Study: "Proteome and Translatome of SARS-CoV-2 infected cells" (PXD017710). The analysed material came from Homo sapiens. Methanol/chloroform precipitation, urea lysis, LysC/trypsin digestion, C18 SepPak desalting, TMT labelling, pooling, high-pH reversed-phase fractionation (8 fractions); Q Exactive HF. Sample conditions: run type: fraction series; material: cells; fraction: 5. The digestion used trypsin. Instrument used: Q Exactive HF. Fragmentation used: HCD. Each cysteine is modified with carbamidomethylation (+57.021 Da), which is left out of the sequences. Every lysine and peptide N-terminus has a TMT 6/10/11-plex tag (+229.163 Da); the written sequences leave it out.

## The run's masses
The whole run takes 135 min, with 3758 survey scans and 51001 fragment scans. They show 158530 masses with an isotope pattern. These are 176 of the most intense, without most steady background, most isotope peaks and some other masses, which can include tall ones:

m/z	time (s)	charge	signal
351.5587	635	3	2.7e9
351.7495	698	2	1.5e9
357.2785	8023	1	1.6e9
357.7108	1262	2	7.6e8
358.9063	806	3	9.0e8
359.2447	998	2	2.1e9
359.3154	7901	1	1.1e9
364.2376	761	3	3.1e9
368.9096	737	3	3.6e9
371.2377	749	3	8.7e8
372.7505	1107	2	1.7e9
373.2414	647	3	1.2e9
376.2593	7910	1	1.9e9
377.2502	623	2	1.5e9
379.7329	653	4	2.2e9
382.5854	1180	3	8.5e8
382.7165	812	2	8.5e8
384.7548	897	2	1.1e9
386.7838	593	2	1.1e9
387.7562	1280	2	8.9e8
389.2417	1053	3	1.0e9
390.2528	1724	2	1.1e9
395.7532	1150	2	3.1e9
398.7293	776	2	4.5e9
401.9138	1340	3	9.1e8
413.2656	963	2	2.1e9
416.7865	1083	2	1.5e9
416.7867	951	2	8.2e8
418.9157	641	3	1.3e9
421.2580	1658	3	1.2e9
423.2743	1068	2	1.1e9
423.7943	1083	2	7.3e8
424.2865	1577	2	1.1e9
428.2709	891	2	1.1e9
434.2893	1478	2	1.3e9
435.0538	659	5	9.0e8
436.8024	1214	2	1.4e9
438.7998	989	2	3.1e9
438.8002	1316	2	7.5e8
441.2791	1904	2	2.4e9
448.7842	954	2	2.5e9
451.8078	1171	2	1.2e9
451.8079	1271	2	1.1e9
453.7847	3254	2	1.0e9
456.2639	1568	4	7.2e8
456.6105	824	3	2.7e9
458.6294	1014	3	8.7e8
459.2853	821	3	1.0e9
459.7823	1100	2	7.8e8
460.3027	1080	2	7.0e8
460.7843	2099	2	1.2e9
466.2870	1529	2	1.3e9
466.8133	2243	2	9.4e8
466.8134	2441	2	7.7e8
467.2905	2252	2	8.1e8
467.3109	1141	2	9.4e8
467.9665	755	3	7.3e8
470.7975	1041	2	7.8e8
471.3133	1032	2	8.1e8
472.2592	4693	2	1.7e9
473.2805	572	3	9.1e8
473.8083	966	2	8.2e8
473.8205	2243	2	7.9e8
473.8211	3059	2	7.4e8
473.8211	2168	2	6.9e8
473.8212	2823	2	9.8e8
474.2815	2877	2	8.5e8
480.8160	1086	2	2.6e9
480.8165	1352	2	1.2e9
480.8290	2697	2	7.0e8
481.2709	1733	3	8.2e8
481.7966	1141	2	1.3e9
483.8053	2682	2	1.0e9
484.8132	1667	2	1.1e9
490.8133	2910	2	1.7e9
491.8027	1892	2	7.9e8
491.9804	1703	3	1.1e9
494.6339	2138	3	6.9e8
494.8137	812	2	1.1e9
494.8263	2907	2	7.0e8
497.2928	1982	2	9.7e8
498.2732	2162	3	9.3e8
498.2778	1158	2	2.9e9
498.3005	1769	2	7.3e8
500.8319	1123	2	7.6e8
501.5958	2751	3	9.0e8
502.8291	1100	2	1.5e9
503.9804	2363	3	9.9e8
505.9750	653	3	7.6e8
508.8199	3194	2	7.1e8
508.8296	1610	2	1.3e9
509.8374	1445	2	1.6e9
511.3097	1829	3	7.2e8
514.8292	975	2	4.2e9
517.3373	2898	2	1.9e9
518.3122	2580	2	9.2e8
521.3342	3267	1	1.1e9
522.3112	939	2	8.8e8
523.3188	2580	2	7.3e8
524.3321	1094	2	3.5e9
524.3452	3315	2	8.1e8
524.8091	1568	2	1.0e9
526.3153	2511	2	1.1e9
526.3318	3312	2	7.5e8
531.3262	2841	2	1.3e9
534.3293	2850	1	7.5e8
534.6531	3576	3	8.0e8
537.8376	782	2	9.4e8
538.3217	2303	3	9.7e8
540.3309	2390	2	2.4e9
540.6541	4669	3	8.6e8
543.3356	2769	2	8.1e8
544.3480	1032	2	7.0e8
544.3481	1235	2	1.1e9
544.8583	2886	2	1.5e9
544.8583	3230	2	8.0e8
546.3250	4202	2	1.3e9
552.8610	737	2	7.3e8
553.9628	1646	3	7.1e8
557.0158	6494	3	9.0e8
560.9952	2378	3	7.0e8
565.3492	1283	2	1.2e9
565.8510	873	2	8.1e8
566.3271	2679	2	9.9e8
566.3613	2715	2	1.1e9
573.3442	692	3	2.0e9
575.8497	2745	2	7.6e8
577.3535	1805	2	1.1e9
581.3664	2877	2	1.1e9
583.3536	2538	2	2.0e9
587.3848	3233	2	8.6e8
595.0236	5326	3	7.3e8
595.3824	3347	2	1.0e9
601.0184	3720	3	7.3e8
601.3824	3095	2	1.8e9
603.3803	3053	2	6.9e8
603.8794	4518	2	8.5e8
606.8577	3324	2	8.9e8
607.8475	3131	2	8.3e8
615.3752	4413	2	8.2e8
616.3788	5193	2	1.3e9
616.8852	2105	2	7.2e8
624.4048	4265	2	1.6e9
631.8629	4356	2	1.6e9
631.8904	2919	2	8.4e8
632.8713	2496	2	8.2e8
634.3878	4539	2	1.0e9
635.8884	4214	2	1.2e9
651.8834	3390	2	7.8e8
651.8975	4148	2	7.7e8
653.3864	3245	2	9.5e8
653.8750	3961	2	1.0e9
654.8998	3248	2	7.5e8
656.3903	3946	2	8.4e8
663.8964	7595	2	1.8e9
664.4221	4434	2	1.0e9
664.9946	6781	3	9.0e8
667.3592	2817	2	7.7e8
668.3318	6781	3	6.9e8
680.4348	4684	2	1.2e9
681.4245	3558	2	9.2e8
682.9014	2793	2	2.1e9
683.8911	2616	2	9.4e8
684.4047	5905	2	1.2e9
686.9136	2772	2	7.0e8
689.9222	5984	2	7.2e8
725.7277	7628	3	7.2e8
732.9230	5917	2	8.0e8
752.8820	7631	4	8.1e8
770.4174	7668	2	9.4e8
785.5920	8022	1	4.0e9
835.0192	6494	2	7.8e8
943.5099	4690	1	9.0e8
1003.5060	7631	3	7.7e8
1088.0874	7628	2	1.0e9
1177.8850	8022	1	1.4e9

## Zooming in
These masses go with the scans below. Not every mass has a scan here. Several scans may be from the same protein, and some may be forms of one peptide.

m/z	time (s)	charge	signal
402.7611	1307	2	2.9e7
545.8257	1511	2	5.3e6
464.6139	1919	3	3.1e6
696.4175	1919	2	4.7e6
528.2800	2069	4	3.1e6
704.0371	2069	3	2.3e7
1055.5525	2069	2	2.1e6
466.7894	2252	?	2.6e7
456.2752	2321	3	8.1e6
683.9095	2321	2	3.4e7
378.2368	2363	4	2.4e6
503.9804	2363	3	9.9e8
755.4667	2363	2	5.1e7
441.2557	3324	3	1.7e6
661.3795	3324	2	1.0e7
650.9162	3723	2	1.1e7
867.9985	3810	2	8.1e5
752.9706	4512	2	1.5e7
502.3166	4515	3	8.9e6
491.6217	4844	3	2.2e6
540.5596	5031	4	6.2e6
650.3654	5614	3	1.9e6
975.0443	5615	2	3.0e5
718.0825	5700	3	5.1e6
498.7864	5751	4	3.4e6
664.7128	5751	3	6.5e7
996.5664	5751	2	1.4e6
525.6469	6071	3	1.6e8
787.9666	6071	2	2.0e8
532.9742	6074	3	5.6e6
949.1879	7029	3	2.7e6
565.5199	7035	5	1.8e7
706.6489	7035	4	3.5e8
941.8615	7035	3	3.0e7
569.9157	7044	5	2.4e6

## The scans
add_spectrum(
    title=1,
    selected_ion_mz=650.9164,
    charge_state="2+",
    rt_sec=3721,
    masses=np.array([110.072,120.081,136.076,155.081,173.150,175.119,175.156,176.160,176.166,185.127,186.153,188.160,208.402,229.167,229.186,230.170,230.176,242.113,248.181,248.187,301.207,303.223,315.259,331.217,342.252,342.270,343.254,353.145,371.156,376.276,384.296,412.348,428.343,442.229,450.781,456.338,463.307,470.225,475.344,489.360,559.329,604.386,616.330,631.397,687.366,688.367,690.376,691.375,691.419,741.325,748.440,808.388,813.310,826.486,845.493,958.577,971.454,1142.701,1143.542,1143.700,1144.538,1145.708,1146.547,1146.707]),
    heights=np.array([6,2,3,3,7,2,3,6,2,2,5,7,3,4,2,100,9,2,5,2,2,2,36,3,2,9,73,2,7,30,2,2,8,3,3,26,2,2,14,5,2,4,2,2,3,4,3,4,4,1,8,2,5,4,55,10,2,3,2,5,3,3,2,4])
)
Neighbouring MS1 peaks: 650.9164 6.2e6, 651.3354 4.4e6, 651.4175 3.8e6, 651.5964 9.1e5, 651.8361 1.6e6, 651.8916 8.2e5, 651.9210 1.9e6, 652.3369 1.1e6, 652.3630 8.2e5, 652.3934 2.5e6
Ions assigned:
| m/z | ion |
|---|---|
| 230.170 | cleaved tag |
| 343.254 | b(1) |
| 845.493 | y(6) |
| 315.259 | a(1) |
| 376.276 | y(1) |
| 456.338 | b(2) |
| 475.344 | y(2) |
| 958.577 | y(7) |
| 428.343 | a(2) |
| 748.440 | y(5) |
| 371.156 | internal PGSE |
| 604.386 | y(3) |
| 691.419 | y(4) |
| 826.486 | b(6) |
| 155.081 | internal PG |
| 242.113 | internal PGS |
| 470.225 | internal PGSEV |
Assignment: IIPGSEVK
How sure: 99%
Alternative assignments: none in contention
From: Intersectin-2 (ITSN2, Q9NZM3)

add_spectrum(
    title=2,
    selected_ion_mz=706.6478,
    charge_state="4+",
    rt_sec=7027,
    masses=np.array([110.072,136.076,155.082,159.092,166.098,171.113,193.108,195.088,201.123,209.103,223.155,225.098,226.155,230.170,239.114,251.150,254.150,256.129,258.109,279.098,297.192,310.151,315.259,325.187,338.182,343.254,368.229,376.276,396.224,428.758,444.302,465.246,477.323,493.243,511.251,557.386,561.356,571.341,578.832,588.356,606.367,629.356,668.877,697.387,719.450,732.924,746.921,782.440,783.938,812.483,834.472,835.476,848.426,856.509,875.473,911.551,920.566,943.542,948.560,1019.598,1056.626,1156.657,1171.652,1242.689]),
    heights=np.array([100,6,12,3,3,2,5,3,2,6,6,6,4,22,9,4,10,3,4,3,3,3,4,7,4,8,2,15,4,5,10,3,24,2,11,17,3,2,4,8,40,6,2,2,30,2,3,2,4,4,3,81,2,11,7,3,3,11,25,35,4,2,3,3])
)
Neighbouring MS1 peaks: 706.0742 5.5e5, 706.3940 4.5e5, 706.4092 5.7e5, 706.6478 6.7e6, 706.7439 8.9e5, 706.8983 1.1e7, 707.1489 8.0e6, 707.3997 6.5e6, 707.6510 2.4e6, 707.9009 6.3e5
Ions assigned:
| m/z | ion |
|---|---|
| 110.072 | imm(H) |
| 835.476 | b(5) |
| 606.367 | y(3) |
| 1019.598 | b(7) |
| 719.450 | y(4) |
| 948.560 | b(6) |
| 477.323 | y(2) |
| 230.170 | cleaved tag |
| 557.386 | b(3) |
| 376.276 | y(1) |
| 155.082 | internal PG |
| 511.251 | internal PGVAAD |
| 856.509 | y(5) |
| 943.542 | y(6) |
| 444.302 | b(2) |
| 254.150 | internal PGV |
| 239.114 | internal HT |
| 343.254 | b(1) |
| 588.356 | y(3)-H2O |
| 875.473 | b(15)-H2O++ |
| 325.187 | internal PGVA |
| 225.098 | internal SH |
| 136.076 | imm(Y) |
| 223.155 | internal HI-CO |
| 209.103 | internal AH |
| 629.356 | b(9)++ |
| 428.758 | y(5)++ |
| 258.109 | internal AAD |
| 783.938 | y(13)++ |
| 315.259 | a(1) |
| 338.182 | internal LSH |
| 396.224 | internal PGVAA |
| 578.832 | b(8)++ |
| 251.150 | internal HI |
| 1056.626 | y(7) |
| 1171.652 | y(8) |
| 279.098 | internal YD |
| 310.151 | internal AHT |
| 746.921 | b(12)-H2O++ |
| 1242.689 | y(9) |
| 920.566 | a(6) |
| 256.129 | internal TPG |
| 782.440 | b(13)-H2O++ |
| 697.387 | b(11)-H2O++ |
| 171.113 | internal VA |
| 201.123 | internal LS |
| 1156.657 | b(8) |
| 668.877 | b(10)-H2O++ |
Assignment: LTLYDIAHTPGVAADLSHIETK
How sure: 99%
Alternative assignments: none in contention
From: Malate dehydrogenase, mitochondrial (MDH2, P40926)

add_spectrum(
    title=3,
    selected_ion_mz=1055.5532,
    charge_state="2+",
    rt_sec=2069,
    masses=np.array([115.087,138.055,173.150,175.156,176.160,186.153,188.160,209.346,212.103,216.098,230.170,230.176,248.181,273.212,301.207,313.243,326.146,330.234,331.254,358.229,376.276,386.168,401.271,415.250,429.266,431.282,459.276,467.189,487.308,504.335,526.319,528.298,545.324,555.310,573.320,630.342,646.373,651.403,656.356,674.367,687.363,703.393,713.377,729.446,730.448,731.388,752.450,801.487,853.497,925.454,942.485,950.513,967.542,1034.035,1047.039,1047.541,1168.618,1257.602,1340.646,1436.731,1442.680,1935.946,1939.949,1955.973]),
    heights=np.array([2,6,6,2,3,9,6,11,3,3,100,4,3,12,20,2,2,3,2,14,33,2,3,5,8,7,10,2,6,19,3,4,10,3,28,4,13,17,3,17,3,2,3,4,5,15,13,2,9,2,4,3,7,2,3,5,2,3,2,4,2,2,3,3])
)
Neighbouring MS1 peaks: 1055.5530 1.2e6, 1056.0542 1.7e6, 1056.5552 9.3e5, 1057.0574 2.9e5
Ions assigned:
| m/z | ion |
|---|---|
| 230.170 | cleaved tag |
| 376.276 | y(1) |
| 573.320 | b(4) |
| 301.207 | b(1) |
| 504.335 | y(2) |
| 651.403 | y(3) |
| 674.367 | b(5) |
| 731.388 | b(6) |
| 358.229 | b(2) |
| 646.373 | a(5) |
| 752.450 | y(4) |
| 273.212 | a(1) |
| 545.324 | a(4) |
| 459.276 | b(3) |
| 853.497 | y(5) |
| 431.282 | a(3) |
| 967.542 | y(6) |
| 487.308 | y(2)-NH3 |
| 1047.541 | parent-NH3++ M+1 |
| 942.485 | b(8) |
| 1436.731 | y(11) |
| 1257.602 | b(11) |
| 656.356 | b(5)-H2O |
| 555.310 | b(4)-H2O |
| 330.234 | a(2) |
| 713.377 | b(6)-H2O |
| 950.513 | y(6)-NH3 |
| 1047.039 | parent-NH3++ |
| 216.098 | internal TN |
| 212.103 | internal PN |
| 1168.618 | y(8) |
| 703.393 | a(6) |
| 1442.680 | b(13)-NH3 |
| 1340.646 | b(12)-H2O |
| 925.454 | b(8)-NH3 |
| 326.146 | internal PNN |
Assignment: AGTNTGPNNSNTTFQK
How sure: 99%
Alternative assignments: none in contention
From: Bcl-2-associated transcription factor 1 (BCLAF1, Q9NYF8)

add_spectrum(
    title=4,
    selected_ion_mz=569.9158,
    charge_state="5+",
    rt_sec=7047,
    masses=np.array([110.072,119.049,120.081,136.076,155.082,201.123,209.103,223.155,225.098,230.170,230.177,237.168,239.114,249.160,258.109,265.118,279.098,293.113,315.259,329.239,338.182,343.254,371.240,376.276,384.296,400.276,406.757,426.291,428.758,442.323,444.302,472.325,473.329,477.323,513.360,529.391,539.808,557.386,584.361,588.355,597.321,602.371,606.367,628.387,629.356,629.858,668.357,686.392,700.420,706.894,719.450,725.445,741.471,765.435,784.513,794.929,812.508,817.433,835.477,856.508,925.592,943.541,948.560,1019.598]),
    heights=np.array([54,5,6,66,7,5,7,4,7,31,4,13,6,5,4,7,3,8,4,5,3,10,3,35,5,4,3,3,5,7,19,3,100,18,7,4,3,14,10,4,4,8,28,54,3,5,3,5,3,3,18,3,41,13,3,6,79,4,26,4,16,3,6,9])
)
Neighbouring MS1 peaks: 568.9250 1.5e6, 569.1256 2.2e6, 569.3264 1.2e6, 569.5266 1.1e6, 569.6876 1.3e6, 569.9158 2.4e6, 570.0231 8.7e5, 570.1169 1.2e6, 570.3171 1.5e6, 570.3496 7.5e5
Compared with scan 2, the neutral mass is about 21.98 Da heavier. The peaks in common include that scan's b(9)++, y(1), y(2), y(3), y(4), y(5), y(5)++ and y(6). Moved by the same mass, divided by the ion's charge: that scan's y(13)++ to 794.929.
Ions assigned:
| m/z | ion |
|---|---|
| 136.076 | imm(Y) |
| 110.072 | imm(H) |
| 376.276 | y(1) |
| 230.170 | cleaved tag |
| 606.367 | y(3) |
| 835.477 | b(5) |
| 444.302 | b(2) |
| 477.323 | y(2) |
| 719.450 | y(4) |
| 557.386 | b(3) |
| 343.254 | b(1) |
| 1019.598 | b(7) |
| 155.082 | internal PG |
| 209.103 | internal AH |
| 225.098 | internal SH |
| 948.560 | b(6) |
| 239.114 | internal HT |
| 794.929 | y(13)++ |
| 201.123 | internal LS |
| 428.758 | y(5)++ |
| 588.355 | y(3)-H2O |
| 856.508 | y(5) |
| 529.391 | a(3) |
| 315.259 | a(1) |
| 597.321 | y(8)++ |
| 338.182 | internal LSH |
| 426.291 | b(2)-H2O |
| 668.357 | y(10)++ |
| 279.098 | internal YD |
| 943.541 | y(6) |
| 629.356 | b(9)++ |
Assignment: LTLYDIAHTPGVAADLSHIETK + a sodium ion in place of a proton (+21.982 Da) (site open)
How sure: 90%
Alternative assignments: none in contention
From: Malate dehydrogenase, mitochondrial (MDH2, P40926)

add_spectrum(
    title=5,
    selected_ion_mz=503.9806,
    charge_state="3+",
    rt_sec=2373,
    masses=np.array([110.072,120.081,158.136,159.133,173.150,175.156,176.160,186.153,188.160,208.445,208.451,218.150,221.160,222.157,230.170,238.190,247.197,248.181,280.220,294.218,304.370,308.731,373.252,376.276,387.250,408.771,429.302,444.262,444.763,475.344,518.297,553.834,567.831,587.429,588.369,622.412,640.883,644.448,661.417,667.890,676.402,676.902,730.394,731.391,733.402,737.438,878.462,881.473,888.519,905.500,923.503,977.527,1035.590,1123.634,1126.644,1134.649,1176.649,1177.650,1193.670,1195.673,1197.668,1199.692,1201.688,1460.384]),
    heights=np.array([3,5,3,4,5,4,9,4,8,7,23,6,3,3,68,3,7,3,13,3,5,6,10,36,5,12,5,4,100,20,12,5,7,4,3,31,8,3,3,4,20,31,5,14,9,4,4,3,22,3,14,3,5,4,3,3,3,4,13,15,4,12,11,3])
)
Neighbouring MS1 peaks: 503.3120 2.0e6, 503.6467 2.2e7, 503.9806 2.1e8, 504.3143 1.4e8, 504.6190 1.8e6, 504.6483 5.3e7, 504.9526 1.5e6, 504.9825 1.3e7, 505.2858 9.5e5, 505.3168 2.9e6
Ions assigned:
| m/z | ion |
|---|---|
| 444.763 | b(4)++ |
| 230.170 | cleaved tag |
| 376.276 | y(1) |
| 622.412 | y(3) |
| 888.519 | b(4) |
| 475.344 | y(2) |
| 923.503 | y(6) |
| 518.297 | b(5)++ |
| 567.831 | b(6)++ |
| 120.081 | imm(F) |
| 1035.590 | b(5) |
| 387.250 | b(3)++ |
| 737.438 | y(4) |
| 587.429 | b(1) |
| 294.218 | b(1)++ |
| 1134.649 | b(6) |
| 644.448 | b(2) |
| 905.500 | y(6)-H2O |
Assignment: KGEDFVK
How sure: 99%
Alternative assignments: none in contention
From: Malate dehydrogenase, mitochondrial (MDH2, P40926)

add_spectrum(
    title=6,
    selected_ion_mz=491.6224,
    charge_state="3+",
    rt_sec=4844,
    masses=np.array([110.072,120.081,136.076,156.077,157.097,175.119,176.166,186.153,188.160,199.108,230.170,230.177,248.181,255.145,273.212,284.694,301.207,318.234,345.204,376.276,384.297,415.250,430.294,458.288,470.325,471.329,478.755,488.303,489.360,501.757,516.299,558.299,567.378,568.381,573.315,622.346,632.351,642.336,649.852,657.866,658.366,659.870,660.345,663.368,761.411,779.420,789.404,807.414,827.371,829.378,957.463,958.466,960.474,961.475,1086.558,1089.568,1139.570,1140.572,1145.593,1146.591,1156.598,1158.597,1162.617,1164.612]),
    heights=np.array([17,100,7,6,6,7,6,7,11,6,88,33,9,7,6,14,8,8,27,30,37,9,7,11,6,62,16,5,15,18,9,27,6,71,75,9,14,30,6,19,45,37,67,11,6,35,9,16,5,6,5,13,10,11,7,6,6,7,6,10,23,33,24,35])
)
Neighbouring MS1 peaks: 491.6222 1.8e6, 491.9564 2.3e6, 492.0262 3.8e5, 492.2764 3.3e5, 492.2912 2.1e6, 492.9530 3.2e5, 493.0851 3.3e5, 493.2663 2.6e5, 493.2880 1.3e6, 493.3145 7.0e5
Ions assigned:
| m/z | ion |
|---|---|
| 120.081 | imm(F) |
| 230.170 | cleaved tag |
| 376.276 | y(1) |
| 489.360 | y(2) |
| 663.368 | b(4) |
| 516.299 | b(3) |
| 415.250 | b(2) |
| 301.207 | b(1) |
| 273.212 | a(1) |
| 488.303 | a(3) |
Assignment: ANTFVAELK + a sodium ion in place of a proton (+21.982 Da) (site open)
How sure: 50%
Alternative assignments: none in contention
From: Malate dehydrogenase, mitochondrial (MDH2, P40926), if the peptide is right

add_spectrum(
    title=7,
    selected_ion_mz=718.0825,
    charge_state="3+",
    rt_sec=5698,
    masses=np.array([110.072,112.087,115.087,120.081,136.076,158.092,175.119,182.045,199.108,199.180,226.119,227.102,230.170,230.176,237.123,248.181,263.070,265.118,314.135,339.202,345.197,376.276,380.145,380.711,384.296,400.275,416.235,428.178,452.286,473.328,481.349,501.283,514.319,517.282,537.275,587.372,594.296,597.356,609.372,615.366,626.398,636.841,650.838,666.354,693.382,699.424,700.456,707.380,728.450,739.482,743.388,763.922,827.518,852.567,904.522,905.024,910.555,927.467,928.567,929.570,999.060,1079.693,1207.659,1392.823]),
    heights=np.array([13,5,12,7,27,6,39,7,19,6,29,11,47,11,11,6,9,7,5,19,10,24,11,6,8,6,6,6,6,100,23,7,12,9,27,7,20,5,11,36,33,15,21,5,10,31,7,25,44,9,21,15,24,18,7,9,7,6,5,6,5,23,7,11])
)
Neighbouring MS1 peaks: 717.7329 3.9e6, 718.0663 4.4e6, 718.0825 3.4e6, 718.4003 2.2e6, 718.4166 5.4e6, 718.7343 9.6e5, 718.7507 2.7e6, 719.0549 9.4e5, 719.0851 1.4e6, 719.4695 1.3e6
Ions assigned:
| m/z | ion |
|---|---|
| 230.170 | cleaved tag |
| 175.119 | y(1) |
| 626.398 | y(5) |
| 537.275 | b(8)++ |
| 707.380 | b(11)++ |
| 1079.693 | y(9) |
| 650.838 | b(10)++ |
| 743.388 | b(5)-NH3 |
| 594.296 | b(9)++ |
| 339.202 | internal IPQ |
| 852.567 | y(7) |
| 763.922 | b(12)++ |
| 1392.823 | y(12) |
| 609.372 | y(5)-NH3 |
| 345.197 | b(1) |
| 517.282 | b(3) |
| 905.024 | y(16)++ M+1 |
| 739.482 | y(6) |
| 904.522 | y(16)++ |
| 452.286 | internal LIPQ |
| 416.235 | b(2) |
| 158.092 | y(1)-NH3 |
| 380.711 | b(5)++ |
| 428.178 | internal PTDN |
| 112.087 | imm(R-NH3) |
| 314.135 | internal PTD |
Assignment: DATSRPTDNILIPQLIR
How sure: 99%
Alternative assignments: none in contention
From: Translocation protein SEC63 homolog (SEC63, Q9UGP8)
Likely interfering peptide: GINTLVTYDM[Oxidation]VPEPK, 3+, precursor 717.73. Ions: y(1) 376.276, b(2) 400.275, y(2) 473.328, b(3) 514.319, b(4) 615.366, y(4) 699.424, b(5) 728.450, b(6) 827.518, b(7) 928.567

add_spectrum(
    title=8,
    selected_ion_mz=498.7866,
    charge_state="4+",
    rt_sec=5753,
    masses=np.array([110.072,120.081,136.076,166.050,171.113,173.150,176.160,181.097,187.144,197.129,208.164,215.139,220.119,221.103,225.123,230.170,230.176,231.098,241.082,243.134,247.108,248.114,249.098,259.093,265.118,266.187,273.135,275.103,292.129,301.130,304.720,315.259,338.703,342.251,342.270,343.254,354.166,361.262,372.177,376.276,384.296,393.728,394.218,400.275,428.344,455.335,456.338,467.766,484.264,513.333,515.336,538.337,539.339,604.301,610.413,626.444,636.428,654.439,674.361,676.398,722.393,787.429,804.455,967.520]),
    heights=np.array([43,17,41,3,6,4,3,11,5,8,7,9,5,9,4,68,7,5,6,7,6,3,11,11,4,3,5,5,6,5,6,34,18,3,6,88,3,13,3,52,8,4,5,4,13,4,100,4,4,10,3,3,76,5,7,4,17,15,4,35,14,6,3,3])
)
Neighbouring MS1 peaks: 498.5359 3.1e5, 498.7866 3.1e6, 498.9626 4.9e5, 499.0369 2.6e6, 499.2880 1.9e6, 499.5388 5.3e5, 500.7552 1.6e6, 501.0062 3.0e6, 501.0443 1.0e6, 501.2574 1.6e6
Ions assigned:
| m/z | ion |
|---|---|
| 456.338 | b(2) |
| 343.254 | b(1) |
| 539.339 | y(2) |
| 230.170 | cleaved tag |
| 376.276 | y(1) |
| 110.072 | imm(H) |
| 136.076 | imm(Y) |
| 676.398 | y(3) |
| 315.259 | a(1) |
| 338.703 | y(3)++ |
| 636.428 | b(4)-H2O |
| 654.439 | b(4) |
| 428.344 | a(2) |
| 259.093 | internal EE |
| 215.139 | internal TL |
| 197.129 | internal TL-H2O |
| 243.134 | internal LE |
| 787.429 | y(4)-NH3 |
| 241.082 | internal EE-H2O |
| 292.129 | internal YQ |
| 394.218 | y(4)-NH3++ |
| 301.130 | internal HY |
| 273.135 | internal HY-CO |
| 231.098 | internal EE-CO |
| 187.144 | internal TL-CO |
| 604.301 | y(7)-H2O++ |
| 626.444 | a(4) |
| 484.264 | y(5)++ |
| 225.123 | internal LE-H2O |
| 804.455 | y(4) |
| 967.520 | y(5) |
| 372.177 | internal LEE |
| 354.166 | internal LEE-H2O |
Assignment: IIPTLEEYQHYK
How sure: 99%
Alternative assignments: none in contention
From: Isoform 3 of Heterogeneous nuclear ribonucleoprotein K (HNRNPK, P61978-3)

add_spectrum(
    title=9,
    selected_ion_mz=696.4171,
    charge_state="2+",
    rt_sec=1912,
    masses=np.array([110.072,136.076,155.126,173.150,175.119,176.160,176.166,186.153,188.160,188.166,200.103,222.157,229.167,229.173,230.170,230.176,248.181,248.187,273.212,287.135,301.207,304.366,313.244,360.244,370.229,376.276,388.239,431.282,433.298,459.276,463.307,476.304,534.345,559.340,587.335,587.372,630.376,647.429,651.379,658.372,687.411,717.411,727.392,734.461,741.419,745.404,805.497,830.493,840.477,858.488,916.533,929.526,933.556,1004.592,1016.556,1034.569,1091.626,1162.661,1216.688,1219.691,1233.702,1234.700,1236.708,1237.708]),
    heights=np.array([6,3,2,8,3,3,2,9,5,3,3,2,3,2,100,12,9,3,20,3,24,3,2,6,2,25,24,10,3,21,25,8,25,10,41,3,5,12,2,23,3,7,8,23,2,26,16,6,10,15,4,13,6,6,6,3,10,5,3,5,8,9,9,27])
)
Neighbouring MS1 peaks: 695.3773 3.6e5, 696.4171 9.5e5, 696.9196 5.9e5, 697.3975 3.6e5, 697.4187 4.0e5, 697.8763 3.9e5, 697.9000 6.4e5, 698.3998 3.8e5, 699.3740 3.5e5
Ions assigned:
| m/z | ion |
|---|---|
| 230.170 | cleaved tag |
| 587.335 | b(4) |
| 745.404 | b(6) |
| 534.345 | y(3) |
| 376.276 | y(1) |
| 463.307 | y(2) |
| 388.239 | b(2) |
| 301.207 | b(1) |
| 734.461 | y(5) |
| 658.372 | b(5) |
| 459.276 | b(3) |
| 273.212 | a(1) |
| 805.497 | y(6) |
| 858.488 | b(7) |
| 929.526 | b(8) |
| 647.429 | y(4) |
| 559.340 | a(4) |
| 1091.626 | y(9) |
| 840.477 | b(7)-H2O |
| 431.282 | a(3) |
| 727.392 | b(6)-H2O |
| 717.411 | a(6) |
| 1004.592 | y(8) |
| 360.244 | a(2) |
| 1016.556 | b(9) |
| 830.493 | a(7) |
| 933.556 | y(7) |
| 630.376 | a(5) |
| 916.533 | y(7)-NH3 |
| 687.411 | parent-H2O++ |
| 287.135 | internal SAQ |
| 200.103 | internal AQ |
| 370.229 | b(2)-H2O |
Assignment: ASAQASLASK
How sure: 99%
Alternative assignments: none in contention
From: Pericentriolar material 1 protein (PCM1, Q15154)

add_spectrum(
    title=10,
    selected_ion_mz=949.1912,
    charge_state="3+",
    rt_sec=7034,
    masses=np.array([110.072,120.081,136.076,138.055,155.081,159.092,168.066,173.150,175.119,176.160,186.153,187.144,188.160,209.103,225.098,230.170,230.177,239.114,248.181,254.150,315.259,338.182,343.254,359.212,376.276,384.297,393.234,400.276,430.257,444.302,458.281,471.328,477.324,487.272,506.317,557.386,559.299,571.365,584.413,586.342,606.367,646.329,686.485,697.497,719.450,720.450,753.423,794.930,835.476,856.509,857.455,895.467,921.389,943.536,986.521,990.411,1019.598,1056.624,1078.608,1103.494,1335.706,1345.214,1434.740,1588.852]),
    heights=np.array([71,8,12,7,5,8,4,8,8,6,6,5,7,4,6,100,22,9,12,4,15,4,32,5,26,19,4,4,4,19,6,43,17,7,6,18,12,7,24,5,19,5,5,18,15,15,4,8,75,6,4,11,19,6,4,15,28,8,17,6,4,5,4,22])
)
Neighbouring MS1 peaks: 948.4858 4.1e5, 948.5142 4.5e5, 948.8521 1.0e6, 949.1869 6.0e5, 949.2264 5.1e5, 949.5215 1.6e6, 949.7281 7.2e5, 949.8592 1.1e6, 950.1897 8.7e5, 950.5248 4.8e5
The same neutral mass as scan 4, in a different charge state and at about the same time. The peaks in common include that scan's b(7), y(1), y(2), y(3), y(4), y(5), y(6) and y(13)++.
Ions assigned:
| m/z | ion |
|---|---|
| 230.170 | cleaved tag |
| 835.476 | b(5) |
| 110.072 | imm(H) |
| 343.254 | b(1) |
| 1019.598 | b(7) |
| 376.276 | y(1) |
| 1588.852 | y(13) |
| 444.302 | b(2) |
| 606.367 | y(3) |
| 557.386 | b(3) |
| 477.324 | y(2) |
| 720.450 | b(4) |
| 315.259 | a(1) |
| 719.450 | y(4) |
| 136.076 | imm(Y) |
| 895.467 | b(15)++ |
| 239.114 | internal HT |
| 1056.624 | y(7) |
| 794.930 | y(13)++ |
| 943.536 | y(6) |
| 225.098 | internal SH |
| 856.509 | y(5) |
| 155.081 | internal PG |
| 1335.706 | y(10) |
| 338.182 | internal LSH |
| 254.150 | internal PGV |
| 986.521 | b(17)-H2O++ |
| 209.103 | internal AH |
Assignment: LTLYDIAHTPGVAADLSHIETK with a sodium ion in place of a proton (+21.982 Da) (unlocalised)
How sure: 90%
Alternative assignments: none in contention
From: Malate dehydrogenase, mitochondrial (MDH2, P40926)

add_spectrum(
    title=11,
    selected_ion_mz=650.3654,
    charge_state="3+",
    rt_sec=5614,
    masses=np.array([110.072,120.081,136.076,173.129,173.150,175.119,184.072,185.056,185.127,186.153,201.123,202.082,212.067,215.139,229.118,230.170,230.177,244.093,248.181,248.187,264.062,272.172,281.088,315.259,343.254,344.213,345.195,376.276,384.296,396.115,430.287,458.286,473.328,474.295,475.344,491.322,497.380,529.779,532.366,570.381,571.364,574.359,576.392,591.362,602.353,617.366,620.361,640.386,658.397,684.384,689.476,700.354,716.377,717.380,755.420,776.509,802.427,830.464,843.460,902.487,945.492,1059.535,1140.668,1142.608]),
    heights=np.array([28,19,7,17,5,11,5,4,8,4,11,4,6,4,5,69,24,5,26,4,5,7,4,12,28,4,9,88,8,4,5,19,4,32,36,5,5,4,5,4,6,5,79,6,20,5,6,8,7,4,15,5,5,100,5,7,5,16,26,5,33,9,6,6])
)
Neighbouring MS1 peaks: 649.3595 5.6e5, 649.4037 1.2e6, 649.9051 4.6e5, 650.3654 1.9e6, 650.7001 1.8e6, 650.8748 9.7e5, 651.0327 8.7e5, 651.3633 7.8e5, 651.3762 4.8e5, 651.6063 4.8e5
Ions assigned:
| m/z | ion |
|---|---|
| 717.380 | b(4) |
| 376.276 | y(1) |
| 576.392 | y(3) |
| 230.170 | cleaved tag |
| 475.344 | y(2) |
| 945.492 | b(6) |
| 474.295 | b(2) |
| 343.254 | b(1) |
| 602.353 | b(3) |
| 173.129 | internal SI-CO |
| 830.464 | b(5) |
| 689.476 | y(4) |
| 315.259 | a(1) |
| 201.123 | internal SI |
| 1059.535 | b(7) |
| 776.509 | y(5) |
| 700.354 | b(4)-NH3 |
| 574.359 | a(3) |
| 184.072 | internal NS-H2O |
| 244.093 | internal QD |
| 229.118 | internal DL |
| 202.082 | internal NS |
| 215.139 | internal IT |
Assignment: LMQDLDNNSITVK
How sure: 99%
Alternative assignments: none in contention
From: Pericentriolar material 1 protein (PCM1, Q15154)

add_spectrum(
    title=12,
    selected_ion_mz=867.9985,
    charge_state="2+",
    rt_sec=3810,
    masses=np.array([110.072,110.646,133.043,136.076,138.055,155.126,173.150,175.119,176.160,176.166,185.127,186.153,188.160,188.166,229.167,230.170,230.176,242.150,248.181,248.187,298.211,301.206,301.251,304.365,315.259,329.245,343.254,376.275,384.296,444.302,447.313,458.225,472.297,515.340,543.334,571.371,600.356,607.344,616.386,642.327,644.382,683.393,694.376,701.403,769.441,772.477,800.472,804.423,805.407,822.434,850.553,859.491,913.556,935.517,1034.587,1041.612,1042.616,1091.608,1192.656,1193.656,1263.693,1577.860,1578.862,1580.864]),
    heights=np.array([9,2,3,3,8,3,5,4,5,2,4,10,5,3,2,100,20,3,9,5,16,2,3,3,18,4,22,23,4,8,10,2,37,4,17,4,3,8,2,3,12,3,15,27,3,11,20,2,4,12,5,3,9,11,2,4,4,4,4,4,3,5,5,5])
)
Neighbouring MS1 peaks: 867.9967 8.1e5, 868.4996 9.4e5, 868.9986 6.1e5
Ions assigned:
| m/z | ion |
|---|---|
| 230.170 | cleaved tag |
| 472.297 | b(2) |
| 701.403 | b(5) |
| 376.275 | y(1) |
| 343.254 | b(1) |
| 800.472 | b(6) |
| 315.259 | a(1) |
| 543.334 | b(3) |
| 694.376 | y(4) |
| 822.434 | y(5) |
| 644.382 | b(4) |
| 772.477 | a(6) |
| 935.517 | y(6) |
| 447.313 | y(2) |
| 913.556 | b(7) |
| 607.344 | y(3) |
| 444.302 | a(2) |
| 805.407 | y(5)-NH3 |
| 1193.656 | y(9) M+1 |
| 1192.656 | y(9) |
| 1091.608 | y(8) |
| 515.340 | a(3) |
| 1042.616 | b(8) M+1 |
| 1041.612 | b(8) |
| 242.150 | internal IQ |
| 133.043 | imm(C(cam)) |
| 683.393 | b(5)-H2O |
| 1263.693 | y(10) |
| 804.423 | y(5)-H2O |
| 616.386 | a(4) |
| 1034.587 | y(7) |
Assignment: IEATGVIQSCAK
How sure: 99%
Alternative assignments: none in contention
From: Pericentriolar material 1 protein (PCM1, Q15154)

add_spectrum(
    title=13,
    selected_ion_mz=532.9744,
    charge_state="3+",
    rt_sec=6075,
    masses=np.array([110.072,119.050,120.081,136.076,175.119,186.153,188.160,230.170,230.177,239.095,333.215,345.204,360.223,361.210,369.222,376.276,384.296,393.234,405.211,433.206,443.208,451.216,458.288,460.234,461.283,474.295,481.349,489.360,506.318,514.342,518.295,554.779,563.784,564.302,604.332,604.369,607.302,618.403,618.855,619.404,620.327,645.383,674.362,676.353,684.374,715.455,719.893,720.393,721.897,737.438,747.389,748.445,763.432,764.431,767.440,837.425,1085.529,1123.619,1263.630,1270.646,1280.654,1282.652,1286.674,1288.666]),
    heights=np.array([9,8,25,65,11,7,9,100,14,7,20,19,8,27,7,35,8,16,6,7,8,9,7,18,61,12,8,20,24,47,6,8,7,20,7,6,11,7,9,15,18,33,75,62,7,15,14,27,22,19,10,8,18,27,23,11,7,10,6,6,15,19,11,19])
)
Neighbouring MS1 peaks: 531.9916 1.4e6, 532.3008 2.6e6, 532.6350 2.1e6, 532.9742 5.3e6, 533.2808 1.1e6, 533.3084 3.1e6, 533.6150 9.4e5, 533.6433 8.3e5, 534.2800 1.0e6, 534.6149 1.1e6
Ions assigned:
| m/z | ion |
|---|---|
| 230.170 | cleaved tag |
| 676.353 | b(4) |
| 461.283 | y(6)++ |
| 376.276 | y(1) |
| 361.210 | b(1) |
| 333.215 | a(1) |
| 489.360 | y(2) |
| 737.438 | y(4) |
| 474.295 | b(2) |
| 747.389 | b(5) |
| 1123.619 | y(8) |
| 618.855 | y(9)++ |
| 369.222 | y(4)++ |
| 433.206 | internal AIPE[Cation:Na] |
Assignment: MISDAIPELK + a sodium ion in place of a proton (+21.982 Da) (site open)
How sure: 90%
Alternative assignments: none in contention
From: Malate dehydrogenase, mitochondrial (MDH2, P40926)

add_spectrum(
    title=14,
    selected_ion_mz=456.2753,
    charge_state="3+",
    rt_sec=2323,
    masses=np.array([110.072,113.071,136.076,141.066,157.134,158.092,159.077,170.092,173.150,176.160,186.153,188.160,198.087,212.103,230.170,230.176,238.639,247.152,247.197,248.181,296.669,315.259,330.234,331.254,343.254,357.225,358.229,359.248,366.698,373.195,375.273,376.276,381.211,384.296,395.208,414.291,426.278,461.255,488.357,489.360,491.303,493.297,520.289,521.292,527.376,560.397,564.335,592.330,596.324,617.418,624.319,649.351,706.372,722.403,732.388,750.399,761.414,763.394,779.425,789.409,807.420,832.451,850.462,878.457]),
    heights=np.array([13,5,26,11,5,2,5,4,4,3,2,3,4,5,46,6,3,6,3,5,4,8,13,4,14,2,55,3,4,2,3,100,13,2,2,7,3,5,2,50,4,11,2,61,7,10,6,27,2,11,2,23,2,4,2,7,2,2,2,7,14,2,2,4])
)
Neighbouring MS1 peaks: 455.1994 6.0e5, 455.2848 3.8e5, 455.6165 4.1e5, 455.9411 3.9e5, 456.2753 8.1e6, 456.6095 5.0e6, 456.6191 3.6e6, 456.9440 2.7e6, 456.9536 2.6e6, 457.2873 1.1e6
Ions assigned:
| m/z | ion |
|---|---|
| 376.276 | y(1) |
| 521.292 | b(2) |
| 358.229 | b(1) |
| 489.360 | y(2) |
| 230.170 | cleaved tag |
| 592.330 | b(3) |
| 136.076 | imm(Y) |
| 649.351 | b(4) |
| 807.420 | b(6) |
| 330.234 | a(1) |
| 617.418 | y(4) |
| 493.297 | a(2) |
| 141.066 | internal GT-H2O |
| 560.397 | y(3) |
| 750.399 | b(5) |
| 789.409 | b(6)-H2O |
| 564.335 | a(3) |
| 159.077 | internal GT |
| 722.403 | a(5) |
| 878.457 | b(7) |
| 359.248 | y(1)-NH3 |
| 850.462 | a(7) |
| 732.388 | b(5)-H2O |
| 779.425 | a(6) |
Assignment: QYAGTGALK
How sure: 99%
Alternative assignments: none in contention
From: Phosphatidylinositol-3-phosphatase SAC1 (SACM1L, Q9NTJ5)

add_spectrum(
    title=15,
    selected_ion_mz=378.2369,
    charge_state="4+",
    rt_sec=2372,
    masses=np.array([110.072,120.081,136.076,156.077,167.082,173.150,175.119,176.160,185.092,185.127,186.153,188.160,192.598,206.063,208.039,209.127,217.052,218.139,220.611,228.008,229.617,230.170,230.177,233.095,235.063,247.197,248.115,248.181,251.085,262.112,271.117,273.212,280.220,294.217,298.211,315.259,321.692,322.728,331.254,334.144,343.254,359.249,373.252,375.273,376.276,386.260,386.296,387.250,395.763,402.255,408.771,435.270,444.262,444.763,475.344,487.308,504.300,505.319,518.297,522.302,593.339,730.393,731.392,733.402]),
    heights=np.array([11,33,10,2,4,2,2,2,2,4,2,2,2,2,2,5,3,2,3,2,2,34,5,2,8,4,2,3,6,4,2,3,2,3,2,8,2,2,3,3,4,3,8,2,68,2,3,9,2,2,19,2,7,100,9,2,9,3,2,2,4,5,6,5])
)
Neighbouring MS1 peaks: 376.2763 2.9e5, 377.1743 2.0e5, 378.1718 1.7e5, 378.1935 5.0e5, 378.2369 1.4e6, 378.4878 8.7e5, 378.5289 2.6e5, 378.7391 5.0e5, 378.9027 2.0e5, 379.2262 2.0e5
Same neutral mass as scan 5, at another charge and at about the same time. Shared peaks include that scan's b(1)++, b(3)++, b(4)++, b(5)++, y(1) and y(2).
Ions assigned:
| m/z | ion |
|---|---|
| 444.763 | b(4)++ |
| 376.276 | y(1) |
| 230.170 | cleaved tag |
| 120.081 | imm(F) |
| 387.250 | b(3)++ |
| 475.344 | y(2) |
| 294.217 | b(1)++ |
| 359.249 | y(1)-NH3 |
| 322.728 | b(2)++ |
| 518.297 | b(5)++ |
Assignment: KGEDFVK
How sure: 99%
Alternative assignments: none in contention
From: Malate dehydrogenase, mitochondrial (MDH2, P40926)

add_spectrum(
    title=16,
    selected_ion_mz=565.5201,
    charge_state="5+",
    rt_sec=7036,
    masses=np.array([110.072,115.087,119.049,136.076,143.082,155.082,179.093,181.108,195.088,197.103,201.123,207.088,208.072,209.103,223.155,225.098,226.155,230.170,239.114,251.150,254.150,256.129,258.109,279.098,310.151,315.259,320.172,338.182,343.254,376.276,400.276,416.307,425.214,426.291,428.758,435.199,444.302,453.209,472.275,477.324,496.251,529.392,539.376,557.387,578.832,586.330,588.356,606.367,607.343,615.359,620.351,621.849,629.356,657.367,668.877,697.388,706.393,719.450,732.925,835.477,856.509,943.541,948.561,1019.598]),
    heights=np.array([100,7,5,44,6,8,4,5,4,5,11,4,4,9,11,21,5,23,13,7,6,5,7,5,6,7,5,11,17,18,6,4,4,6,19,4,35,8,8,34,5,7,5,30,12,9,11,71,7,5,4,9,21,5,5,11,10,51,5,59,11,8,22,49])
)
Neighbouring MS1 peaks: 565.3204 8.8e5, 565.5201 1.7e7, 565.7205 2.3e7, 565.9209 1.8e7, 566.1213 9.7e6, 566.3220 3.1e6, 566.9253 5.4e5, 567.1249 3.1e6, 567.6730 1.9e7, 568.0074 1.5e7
Same neutral mass as scan 2, in a different charge state and at about the same time. Shared peaks include scan 2's b(9)++, y(1), y(2), y(3), y(4), y(5), y(5)++ and y(6).
Ions assigned:
| m/z | ion |
|---|---|
| 110.072 | imm(H) |
| 606.367 | y(3) |
| 835.477 | b(5) |
| 719.450 | y(4) |
| 1019.598 | b(7) |
| 136.076 | imm(Y) |
| 444.302 | b(2) |
| 477.324 | y(2) |
| 557.387 | b(3) |
| 230.170 | cleaved tag |
| 948.561 | b(6) |
| 225.098 | internal SH |
| 629.356 | b(9)++ |
| 428.758 | y(5)++ |
| 376.276 | y(1) |
| 343.254 | b(1) |
| 239.114 | internal HT |
| 578.832 | b(8)++ |
| 588.356 | y(3)-H2O |
| 338.182 | internal LSH |
| 201.123 | internal LS |
| 223.155 | internal HI-CO |
| 856.509 | y(5) |
| 697.388 | b(11)-H2O++ |
| 706.393 | b(11)++ |
| 621.849 | y(9)++ |
| 586.330 | y(8)++ |
| 209.103 | internal AH |
| 943.541 | y(6) |
| 453.209 | internal DLSH |
| 155.082 | internal PG |
| 472.275 | y(6)++ |
| 529.392 | a(3) |
| 315.259 | a(1) |
| 258.109 | internal AAD |
| 115.087 | internal AA-CO |
| 251.150 | internal HI |
| 426.291 | b(2)-H2O |
| 143.082 | internal AA |
| 254.150 | internal PGV |
| 310.151 | internal AHT |
| 657.367 | y(10)++ |
| 197.103 | internal SH-CO |
| 320.172 | internal LSH-H2O |
| 668.877 | b(10)-H2O++ |
| 539.376 | b(3)-H2O |
| 181.108 | internal AH-CO |
| 279.098 | internal YD |
| 256.129 | internal TPG |
| 620.351 | b(9)-H2O++ |
| 416.307 | a(2) |
| 207.088 | internal SH-H2O |
Assignment: LTLYDIAHTPGVAADLSHIETK
How sure: 99%
Alternative assignments: none in contention
From: Malate dehydrogenase, mitochondrial (MDH2, P40926)

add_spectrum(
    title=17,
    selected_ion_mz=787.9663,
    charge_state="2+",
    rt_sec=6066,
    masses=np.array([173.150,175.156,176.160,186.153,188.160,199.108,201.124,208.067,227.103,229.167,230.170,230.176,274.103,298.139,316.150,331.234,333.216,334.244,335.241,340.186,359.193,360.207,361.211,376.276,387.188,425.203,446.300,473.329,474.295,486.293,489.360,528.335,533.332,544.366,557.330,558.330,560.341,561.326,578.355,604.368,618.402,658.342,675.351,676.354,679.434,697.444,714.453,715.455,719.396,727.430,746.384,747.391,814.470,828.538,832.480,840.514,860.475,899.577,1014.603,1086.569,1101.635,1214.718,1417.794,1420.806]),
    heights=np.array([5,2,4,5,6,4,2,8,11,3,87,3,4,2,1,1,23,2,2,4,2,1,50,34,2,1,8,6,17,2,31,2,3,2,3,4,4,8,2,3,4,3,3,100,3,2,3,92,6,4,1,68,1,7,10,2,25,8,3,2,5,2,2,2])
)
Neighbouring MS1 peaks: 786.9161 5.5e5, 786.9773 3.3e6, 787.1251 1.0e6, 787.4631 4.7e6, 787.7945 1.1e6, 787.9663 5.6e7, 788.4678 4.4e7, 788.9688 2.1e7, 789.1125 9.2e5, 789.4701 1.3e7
Against scan 13, the neutral mass is about 21.98 Da lighter. Shared peaks include that scan's b(1), b(2), b(4), b(5), y(1) and y(2). Shifted by that mass: scan 13's y(4) to 715.455, y(8) to 1101.635.
Ions assigned:
| m/z | ion |
|---|---|
| 676.354 | b(4) |
| 715.455 | y(4) |
| 230.170 | cleaved tag |
| 747.391 | b(5) |
| 361.211 | b(1) |
| 376.276 | y(1) |
| 489.360 | y(2) |
| 860.475 | b(6) |
| 333.216 | a(1) |
| 474.295 | b(2) |
| 227.103 | internal PE |
| 832.480 | a(6) |
| 561.326 | b(3) |
| 899.577 | y(6) |
| 446.300 | a(2) |
| 828.538 | y(5) |
| 719.396 | a(5) |
| 1101.635 | y(8) |
| 340.186 | internal IPE |
| 618.402 | y(3) |
| 274.103 | internal SDA |
| 199.108 | internal PE-CO |
| 658.342 | b(4)-H2O |
| 1014.603 | y(7) |
| 533.332 | a(3) |
| 697.444 | y(4)-H2O |
| 387.188 | internal ISDA |
| 1086.569 | b(8) |
| 201.124 | internal IS |
| 298.139 | internal ISD-H2O |
| 1214.718 | y(9) |
| 316.150 | internal ISD |
Assignment: MISDAIPELK
How sure: 99%
Alternative assignments: none in contention
From: Malate dehydrogenase, mitochondrial (MDH2, P40926)

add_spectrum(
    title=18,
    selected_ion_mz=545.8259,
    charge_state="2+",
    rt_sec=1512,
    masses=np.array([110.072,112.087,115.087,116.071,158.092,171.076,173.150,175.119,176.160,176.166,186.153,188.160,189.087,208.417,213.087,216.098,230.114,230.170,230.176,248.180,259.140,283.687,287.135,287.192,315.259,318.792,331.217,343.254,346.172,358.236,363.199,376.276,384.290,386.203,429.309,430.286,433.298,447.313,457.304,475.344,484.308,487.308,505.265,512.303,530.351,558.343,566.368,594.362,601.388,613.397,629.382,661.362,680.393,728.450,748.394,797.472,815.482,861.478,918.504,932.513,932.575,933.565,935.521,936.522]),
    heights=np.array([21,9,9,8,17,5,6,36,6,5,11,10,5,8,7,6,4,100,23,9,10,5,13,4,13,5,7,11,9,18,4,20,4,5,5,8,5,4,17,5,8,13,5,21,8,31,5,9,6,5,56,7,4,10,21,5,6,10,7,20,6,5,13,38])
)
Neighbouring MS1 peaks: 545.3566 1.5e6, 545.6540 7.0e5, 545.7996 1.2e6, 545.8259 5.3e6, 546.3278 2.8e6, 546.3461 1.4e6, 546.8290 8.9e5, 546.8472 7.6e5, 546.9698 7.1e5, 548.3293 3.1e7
Ions assigned:
| m/z | ion |
|---|---|
| 230.170 | cleaved tag |
| 629.382 | b(5) |
| 175.119 | y(1) |
| 558.343 | b(4) |
| 748.394 | y(8) |
| 158.092 | y(1)-NH3 |
| 315.259 | a(1) |
| 487.308 | b(3) |
| 287.135 | internal SGAA |
| 343.254 | b(1) |
| 259.140 | y(2)-NH3 |
| 728.450 | b(6) |
| 112.087 | imm(R-NH3) |
| 346.172 | y(3)-NH3 |
| 430.286 | b(2) |
| 530.351 | a(4) |
| 661.362 | y(7) |
| 601.388 | a(5) |
| 216.098 | internal SGA |
| 815.482 | b(7) |
| 797.472 | b(7)-H2O |
| 363.199 | y(3) |
Assignment: LSGAAVSTR
How sure: 99%
Alternative assignments: none in contention
From: KH homology domain-containing protein 4 (KHDC4, Q7Z7F0)

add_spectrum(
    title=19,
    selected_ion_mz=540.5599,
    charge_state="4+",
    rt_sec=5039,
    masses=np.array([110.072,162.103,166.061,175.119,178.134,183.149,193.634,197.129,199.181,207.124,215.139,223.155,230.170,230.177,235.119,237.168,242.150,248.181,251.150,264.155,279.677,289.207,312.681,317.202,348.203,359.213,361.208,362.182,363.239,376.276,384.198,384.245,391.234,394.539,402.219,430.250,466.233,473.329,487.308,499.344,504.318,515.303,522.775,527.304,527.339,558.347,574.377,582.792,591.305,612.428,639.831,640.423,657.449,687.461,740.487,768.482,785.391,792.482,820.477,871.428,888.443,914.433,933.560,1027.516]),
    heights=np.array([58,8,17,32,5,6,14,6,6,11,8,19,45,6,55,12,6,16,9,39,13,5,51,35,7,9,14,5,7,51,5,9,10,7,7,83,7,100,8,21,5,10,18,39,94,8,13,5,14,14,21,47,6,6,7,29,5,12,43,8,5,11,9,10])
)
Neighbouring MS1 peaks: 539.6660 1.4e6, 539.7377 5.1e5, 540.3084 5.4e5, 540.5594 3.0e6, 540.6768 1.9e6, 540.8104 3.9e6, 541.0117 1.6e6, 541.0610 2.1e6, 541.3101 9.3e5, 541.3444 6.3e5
Ions assigned:
| m/z | ion |
|---|---|
| 527.339 | b(3) |
| 110.072 | imm(H) |
| 640.423 | b(4) |
| 230.170 | cleaved tag |
| 317.202 | b(1) |
| 175.119 | y(1) |
| 768.482 | b(5) |
| 639.831 | y(10)++ |
| 499.344 | a(3) |
| 522.775 | y(8)++ |
| 612.428 | a(4) |
| 591.305 | y(9)++ |
| 279.677 | y(4)++ |
| 914.433 | y(7)-NH3 |
| 1027.516 | y(8)-NH3 |
| 558.347 | y(4) |
| 394.539 | y(9)+++ |
| 348.203 | internal LPH |
| 740.487 | a(5) |
| 466.233 | y(7)++ |
| 289.207 | a(1) |
| 582.792 | y(9)-NH3++ |
| 785.391 | y(6)-NH3 |
Assignment: SPLLQLPHIEEDNLRR
How sure: 99%
Alternative assignments: none in contention
From: Translocation protein SEC63 homolog (SEC63, Q9UGP8)

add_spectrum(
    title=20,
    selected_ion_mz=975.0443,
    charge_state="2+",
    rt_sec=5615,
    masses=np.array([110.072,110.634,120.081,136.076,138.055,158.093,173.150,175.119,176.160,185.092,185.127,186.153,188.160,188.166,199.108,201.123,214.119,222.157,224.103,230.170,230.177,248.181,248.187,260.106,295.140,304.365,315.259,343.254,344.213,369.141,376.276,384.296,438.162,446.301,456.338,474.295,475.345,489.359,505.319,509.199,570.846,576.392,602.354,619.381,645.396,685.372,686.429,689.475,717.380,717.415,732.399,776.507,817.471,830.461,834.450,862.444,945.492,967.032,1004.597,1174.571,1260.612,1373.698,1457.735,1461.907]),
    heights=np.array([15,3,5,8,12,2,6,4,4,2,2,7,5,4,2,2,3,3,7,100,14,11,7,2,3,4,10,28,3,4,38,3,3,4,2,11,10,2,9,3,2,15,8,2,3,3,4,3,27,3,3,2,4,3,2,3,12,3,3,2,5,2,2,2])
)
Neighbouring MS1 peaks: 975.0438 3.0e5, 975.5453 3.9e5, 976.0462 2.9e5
The same neutral mass as scan 11, in a different charge state and at about the same time. Shared peaks include that scan's b(4), b(5), b(6), y(1), y(2), y(3), y(4) and y(5).
Ions assigned:
| m/z | ion |
|---|---|
| 230.170 | cleaved tag |
| 376.276 | y(1) |
| 343.254 | b(1) |
| 717.380 | b(4) |
| 576.392 | y(3) |
| 945.492 | b(6) |
| 474.295 | b(2) |
| 475.345 | y(2) |
| 315.259 | a(1) |
| 602.354 | b(3) |
| 1260.612 | b(9) |
| 446.301 | a(2) |
| 689.475 | y(4) |
| 1004.597 | y(7) |
| 830.461 | b(5) |
| 776.507 | y(5) |
| 1373.698 | b(10) |
Assignment: LMQDLDNNSITVK
How sure: 99%
Alternative assignments: none in contention
From: Pericentriolar material 1 protein (PCM1, Q15154)

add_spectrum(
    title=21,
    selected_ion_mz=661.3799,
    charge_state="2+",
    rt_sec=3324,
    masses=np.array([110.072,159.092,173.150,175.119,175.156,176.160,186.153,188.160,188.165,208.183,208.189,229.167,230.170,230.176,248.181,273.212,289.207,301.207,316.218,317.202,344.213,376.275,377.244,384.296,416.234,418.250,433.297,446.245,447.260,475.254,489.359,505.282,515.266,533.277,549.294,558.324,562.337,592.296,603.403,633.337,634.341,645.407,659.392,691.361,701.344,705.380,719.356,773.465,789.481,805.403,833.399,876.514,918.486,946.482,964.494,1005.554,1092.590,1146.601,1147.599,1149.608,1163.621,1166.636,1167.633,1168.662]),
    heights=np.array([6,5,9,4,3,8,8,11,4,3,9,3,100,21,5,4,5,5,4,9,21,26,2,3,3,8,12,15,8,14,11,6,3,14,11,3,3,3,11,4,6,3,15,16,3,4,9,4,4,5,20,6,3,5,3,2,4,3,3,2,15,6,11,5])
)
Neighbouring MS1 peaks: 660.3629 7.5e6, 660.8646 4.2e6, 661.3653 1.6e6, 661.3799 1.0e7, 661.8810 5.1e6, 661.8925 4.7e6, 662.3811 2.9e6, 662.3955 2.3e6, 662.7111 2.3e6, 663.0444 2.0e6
Ions assigned:
| m/z | ion |
|---|---|
| 230.170 | cleaved tag |
| 376.275 | y(1) |
| 833.399 | b(5) |
| 691.361 | a(4) |
| 446.245 | b(2) |
| 533.277 | b(3) |
| 489.359 | y(2) |
| 603.403 | y(3) |
| 317.202 | b(1) |
| 719.356 | b(4) |
| 418.250 | a(2) |
| 505.282 | a(3) |
| 876.514 | y(5) |
| 805.403 | a(5) |
| 289.207 | a(1) |
| 159.092 | imm(W) |
| 946.482 | b(6) |
| 789.481 | y(4) |
| 918.486 | a(6) |
| 515.266 | b(3)-H2O |
| 701.344 | b(4)-H2O |
| 1005.554 | y(6) |
Assignment: SESWNLK
How sure: 99%
Alternative assignments: none in contention
From: E3 ubiquitin-protein ligase TRIM21 (TRIM21, P19474)

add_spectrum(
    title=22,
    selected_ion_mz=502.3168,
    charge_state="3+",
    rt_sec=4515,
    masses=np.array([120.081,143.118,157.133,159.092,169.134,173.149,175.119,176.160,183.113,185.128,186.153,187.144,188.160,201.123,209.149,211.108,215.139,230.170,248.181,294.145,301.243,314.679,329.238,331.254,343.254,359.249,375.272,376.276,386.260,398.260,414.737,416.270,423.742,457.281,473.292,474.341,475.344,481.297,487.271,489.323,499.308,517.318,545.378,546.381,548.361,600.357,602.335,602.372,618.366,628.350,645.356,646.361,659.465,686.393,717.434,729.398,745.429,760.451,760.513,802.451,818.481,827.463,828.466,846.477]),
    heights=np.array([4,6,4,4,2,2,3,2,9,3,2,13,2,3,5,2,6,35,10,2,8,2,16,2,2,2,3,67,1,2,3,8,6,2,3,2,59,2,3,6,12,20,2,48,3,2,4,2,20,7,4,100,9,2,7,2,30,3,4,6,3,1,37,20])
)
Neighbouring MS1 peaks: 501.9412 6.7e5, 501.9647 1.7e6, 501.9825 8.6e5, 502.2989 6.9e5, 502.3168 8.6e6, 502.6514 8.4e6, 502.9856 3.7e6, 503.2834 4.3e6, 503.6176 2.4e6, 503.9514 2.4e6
Ions assigned:
| m/z | ion |
|---|---|
| 646.361 | b(4) |
| 376.276 | y(1) |
| 475.344 | y(2) |
| 546.381 | y(3) |
| 828.466 | b(6)-H2O |
| 230.170 | cleaved tag |
| 745.429 | b(5) |
| 517.318 | b(3) |
| 618.366 | a(4) |
| 846.477 | b(6) |
| 329.238 | b(1) |
| 187.144 | internal TL-CO |
| 499.308 | b(3)-H2O |
| 659.465 | y(4) |
| 183.113 | internal VT-H2O |
| 416.270 | b(2) |
| 301.243 | a(1) |
| 628.350 | b(4)-H2O |
| 717.434 | a(5) |
| 215.139 | internal TL |
| 489.323 | a(3) |
| 760.513 | y(5) |
| 157.133 | internal LA-CO |
| 818.481 | a(6) |
| 185.128 | internal LA |
| 201.123 | internal VT |
| 359.249 | y(1)-NH3 |
| 398.260 | b(2)-H2O |
Assignment: VSTEVTLAVK
How sure: 99%
Alternative assignments: none in contention
From: Phosphatidylinositol-3-phosphatase SAC1 (SACM1L, Q9NTJ5)

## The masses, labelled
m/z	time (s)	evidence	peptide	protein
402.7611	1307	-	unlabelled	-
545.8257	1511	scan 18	LSGAAVSTR	KHDC4
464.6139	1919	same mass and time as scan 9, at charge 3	ASAQASLASK	PCM1
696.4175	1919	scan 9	ASAQASLASK	PCM1
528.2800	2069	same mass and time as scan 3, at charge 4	AGTNTGPNNSNTTFQK	BCLAF1
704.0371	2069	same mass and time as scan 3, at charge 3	AGTNTGPNNSNTTFQK	BCLAF1
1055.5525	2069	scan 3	AGTNTGPNNSNTTFQK	BCLAF1
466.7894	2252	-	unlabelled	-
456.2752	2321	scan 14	QYAGTGALK	SACM1L
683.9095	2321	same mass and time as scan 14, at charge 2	QYAGTGALK	SACM1L
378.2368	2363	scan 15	KGEDFVK	MDH2
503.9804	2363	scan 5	KGEDFVK	MDH2
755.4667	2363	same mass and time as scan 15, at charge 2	KGEDFVK	MDH2
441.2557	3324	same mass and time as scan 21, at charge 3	SESWNLK	TRIM21
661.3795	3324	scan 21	SESWNLK	TRIM21
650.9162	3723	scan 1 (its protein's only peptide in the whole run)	IIPGSEVK	ITSN2 (rests on one peptide)
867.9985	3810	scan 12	IEATGVIQSCAK	PCM1
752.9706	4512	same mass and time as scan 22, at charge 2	VSTEVTLAVK	SACM1L
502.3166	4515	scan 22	VSTEVTLAVK	SACM1L
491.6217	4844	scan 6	ANTFVAELK and a sodium ion in place of a proton (+21.982 Da), position not fixed by the fragments (uncertain)	MDH2, if the peptide is right
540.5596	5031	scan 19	SPLLQLPHIEEDNLRR	SEC63
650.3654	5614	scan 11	LMQDLDNNSITVK	PCM1
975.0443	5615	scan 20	LMQDLDNNSITVK	PCM1
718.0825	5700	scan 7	DATSRPTDNILIPQLIR	SEC63
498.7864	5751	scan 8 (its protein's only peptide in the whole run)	IIPTLEEYQHYK	HNRNPK (rests on one peptide)
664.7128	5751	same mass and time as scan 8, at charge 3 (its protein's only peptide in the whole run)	IIPTLEEYQHYK	HNRNPK (rests on one peptide)
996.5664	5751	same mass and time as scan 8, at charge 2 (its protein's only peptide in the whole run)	IIPTLEEYQHYK	HNRNPK (rests on one peptide)
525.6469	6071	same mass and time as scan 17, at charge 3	MISDAIPELK	MDH2
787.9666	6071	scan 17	MISDAIPELK	MDH2
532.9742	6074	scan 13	MISDAIPELK with a sodium ion in place of a proton (+21.982 Da) (unlocalised)	MDH2
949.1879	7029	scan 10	LTLYDIAHTPGVAADLSHIETK with a sodium ion in place of a proton (+21.982 Da); the site is not settled	MDH2
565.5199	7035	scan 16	LTLYDIAHTPGVAADLSHIETK	MDH2
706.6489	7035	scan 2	LTLYDIAHTPGVAADLSHIETK	MDH2
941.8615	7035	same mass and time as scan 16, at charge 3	LTLYDIAHTPGVAADLSHIETK	MDH2
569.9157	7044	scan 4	LTLYDIAHTPGVAADLSHIETK plus a sodium ion in place of a proton (+21.982 Da), site not determined	MDH2

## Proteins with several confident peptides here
- Scans 2, 4, 5, 10, 13, 15, 16 and 17: 3 peptides of Malate dehydrogenase, mitochondrial (MDH2, P40926). These scans cover residues 53-74, 315-324 and 329-335 of its 338 residues. Scan 6 may belong here too.
- Scans 7 and 19: 2 peptides of Translocation protein SEC63 homolog (SEC63, Q9UGP8). These scans cover residues 263-279 and 382-397 of its 760 residues.
- Scans 9, 11, 12 and 20: 3 peptides of Pericentriolar material 1 protein (PCM1, Q15154). These scans cover residues 1282-1291, 1689-1701 and 1708-1719 of its 2024 residues.
- Scans 14 and 22: 2 peptides of Phosphatidylinositol-3-phosphatase SAC1 (SACM1L, Q9NTJ5). These scans cover residues 36-45 and 448-456 of its 587 residues.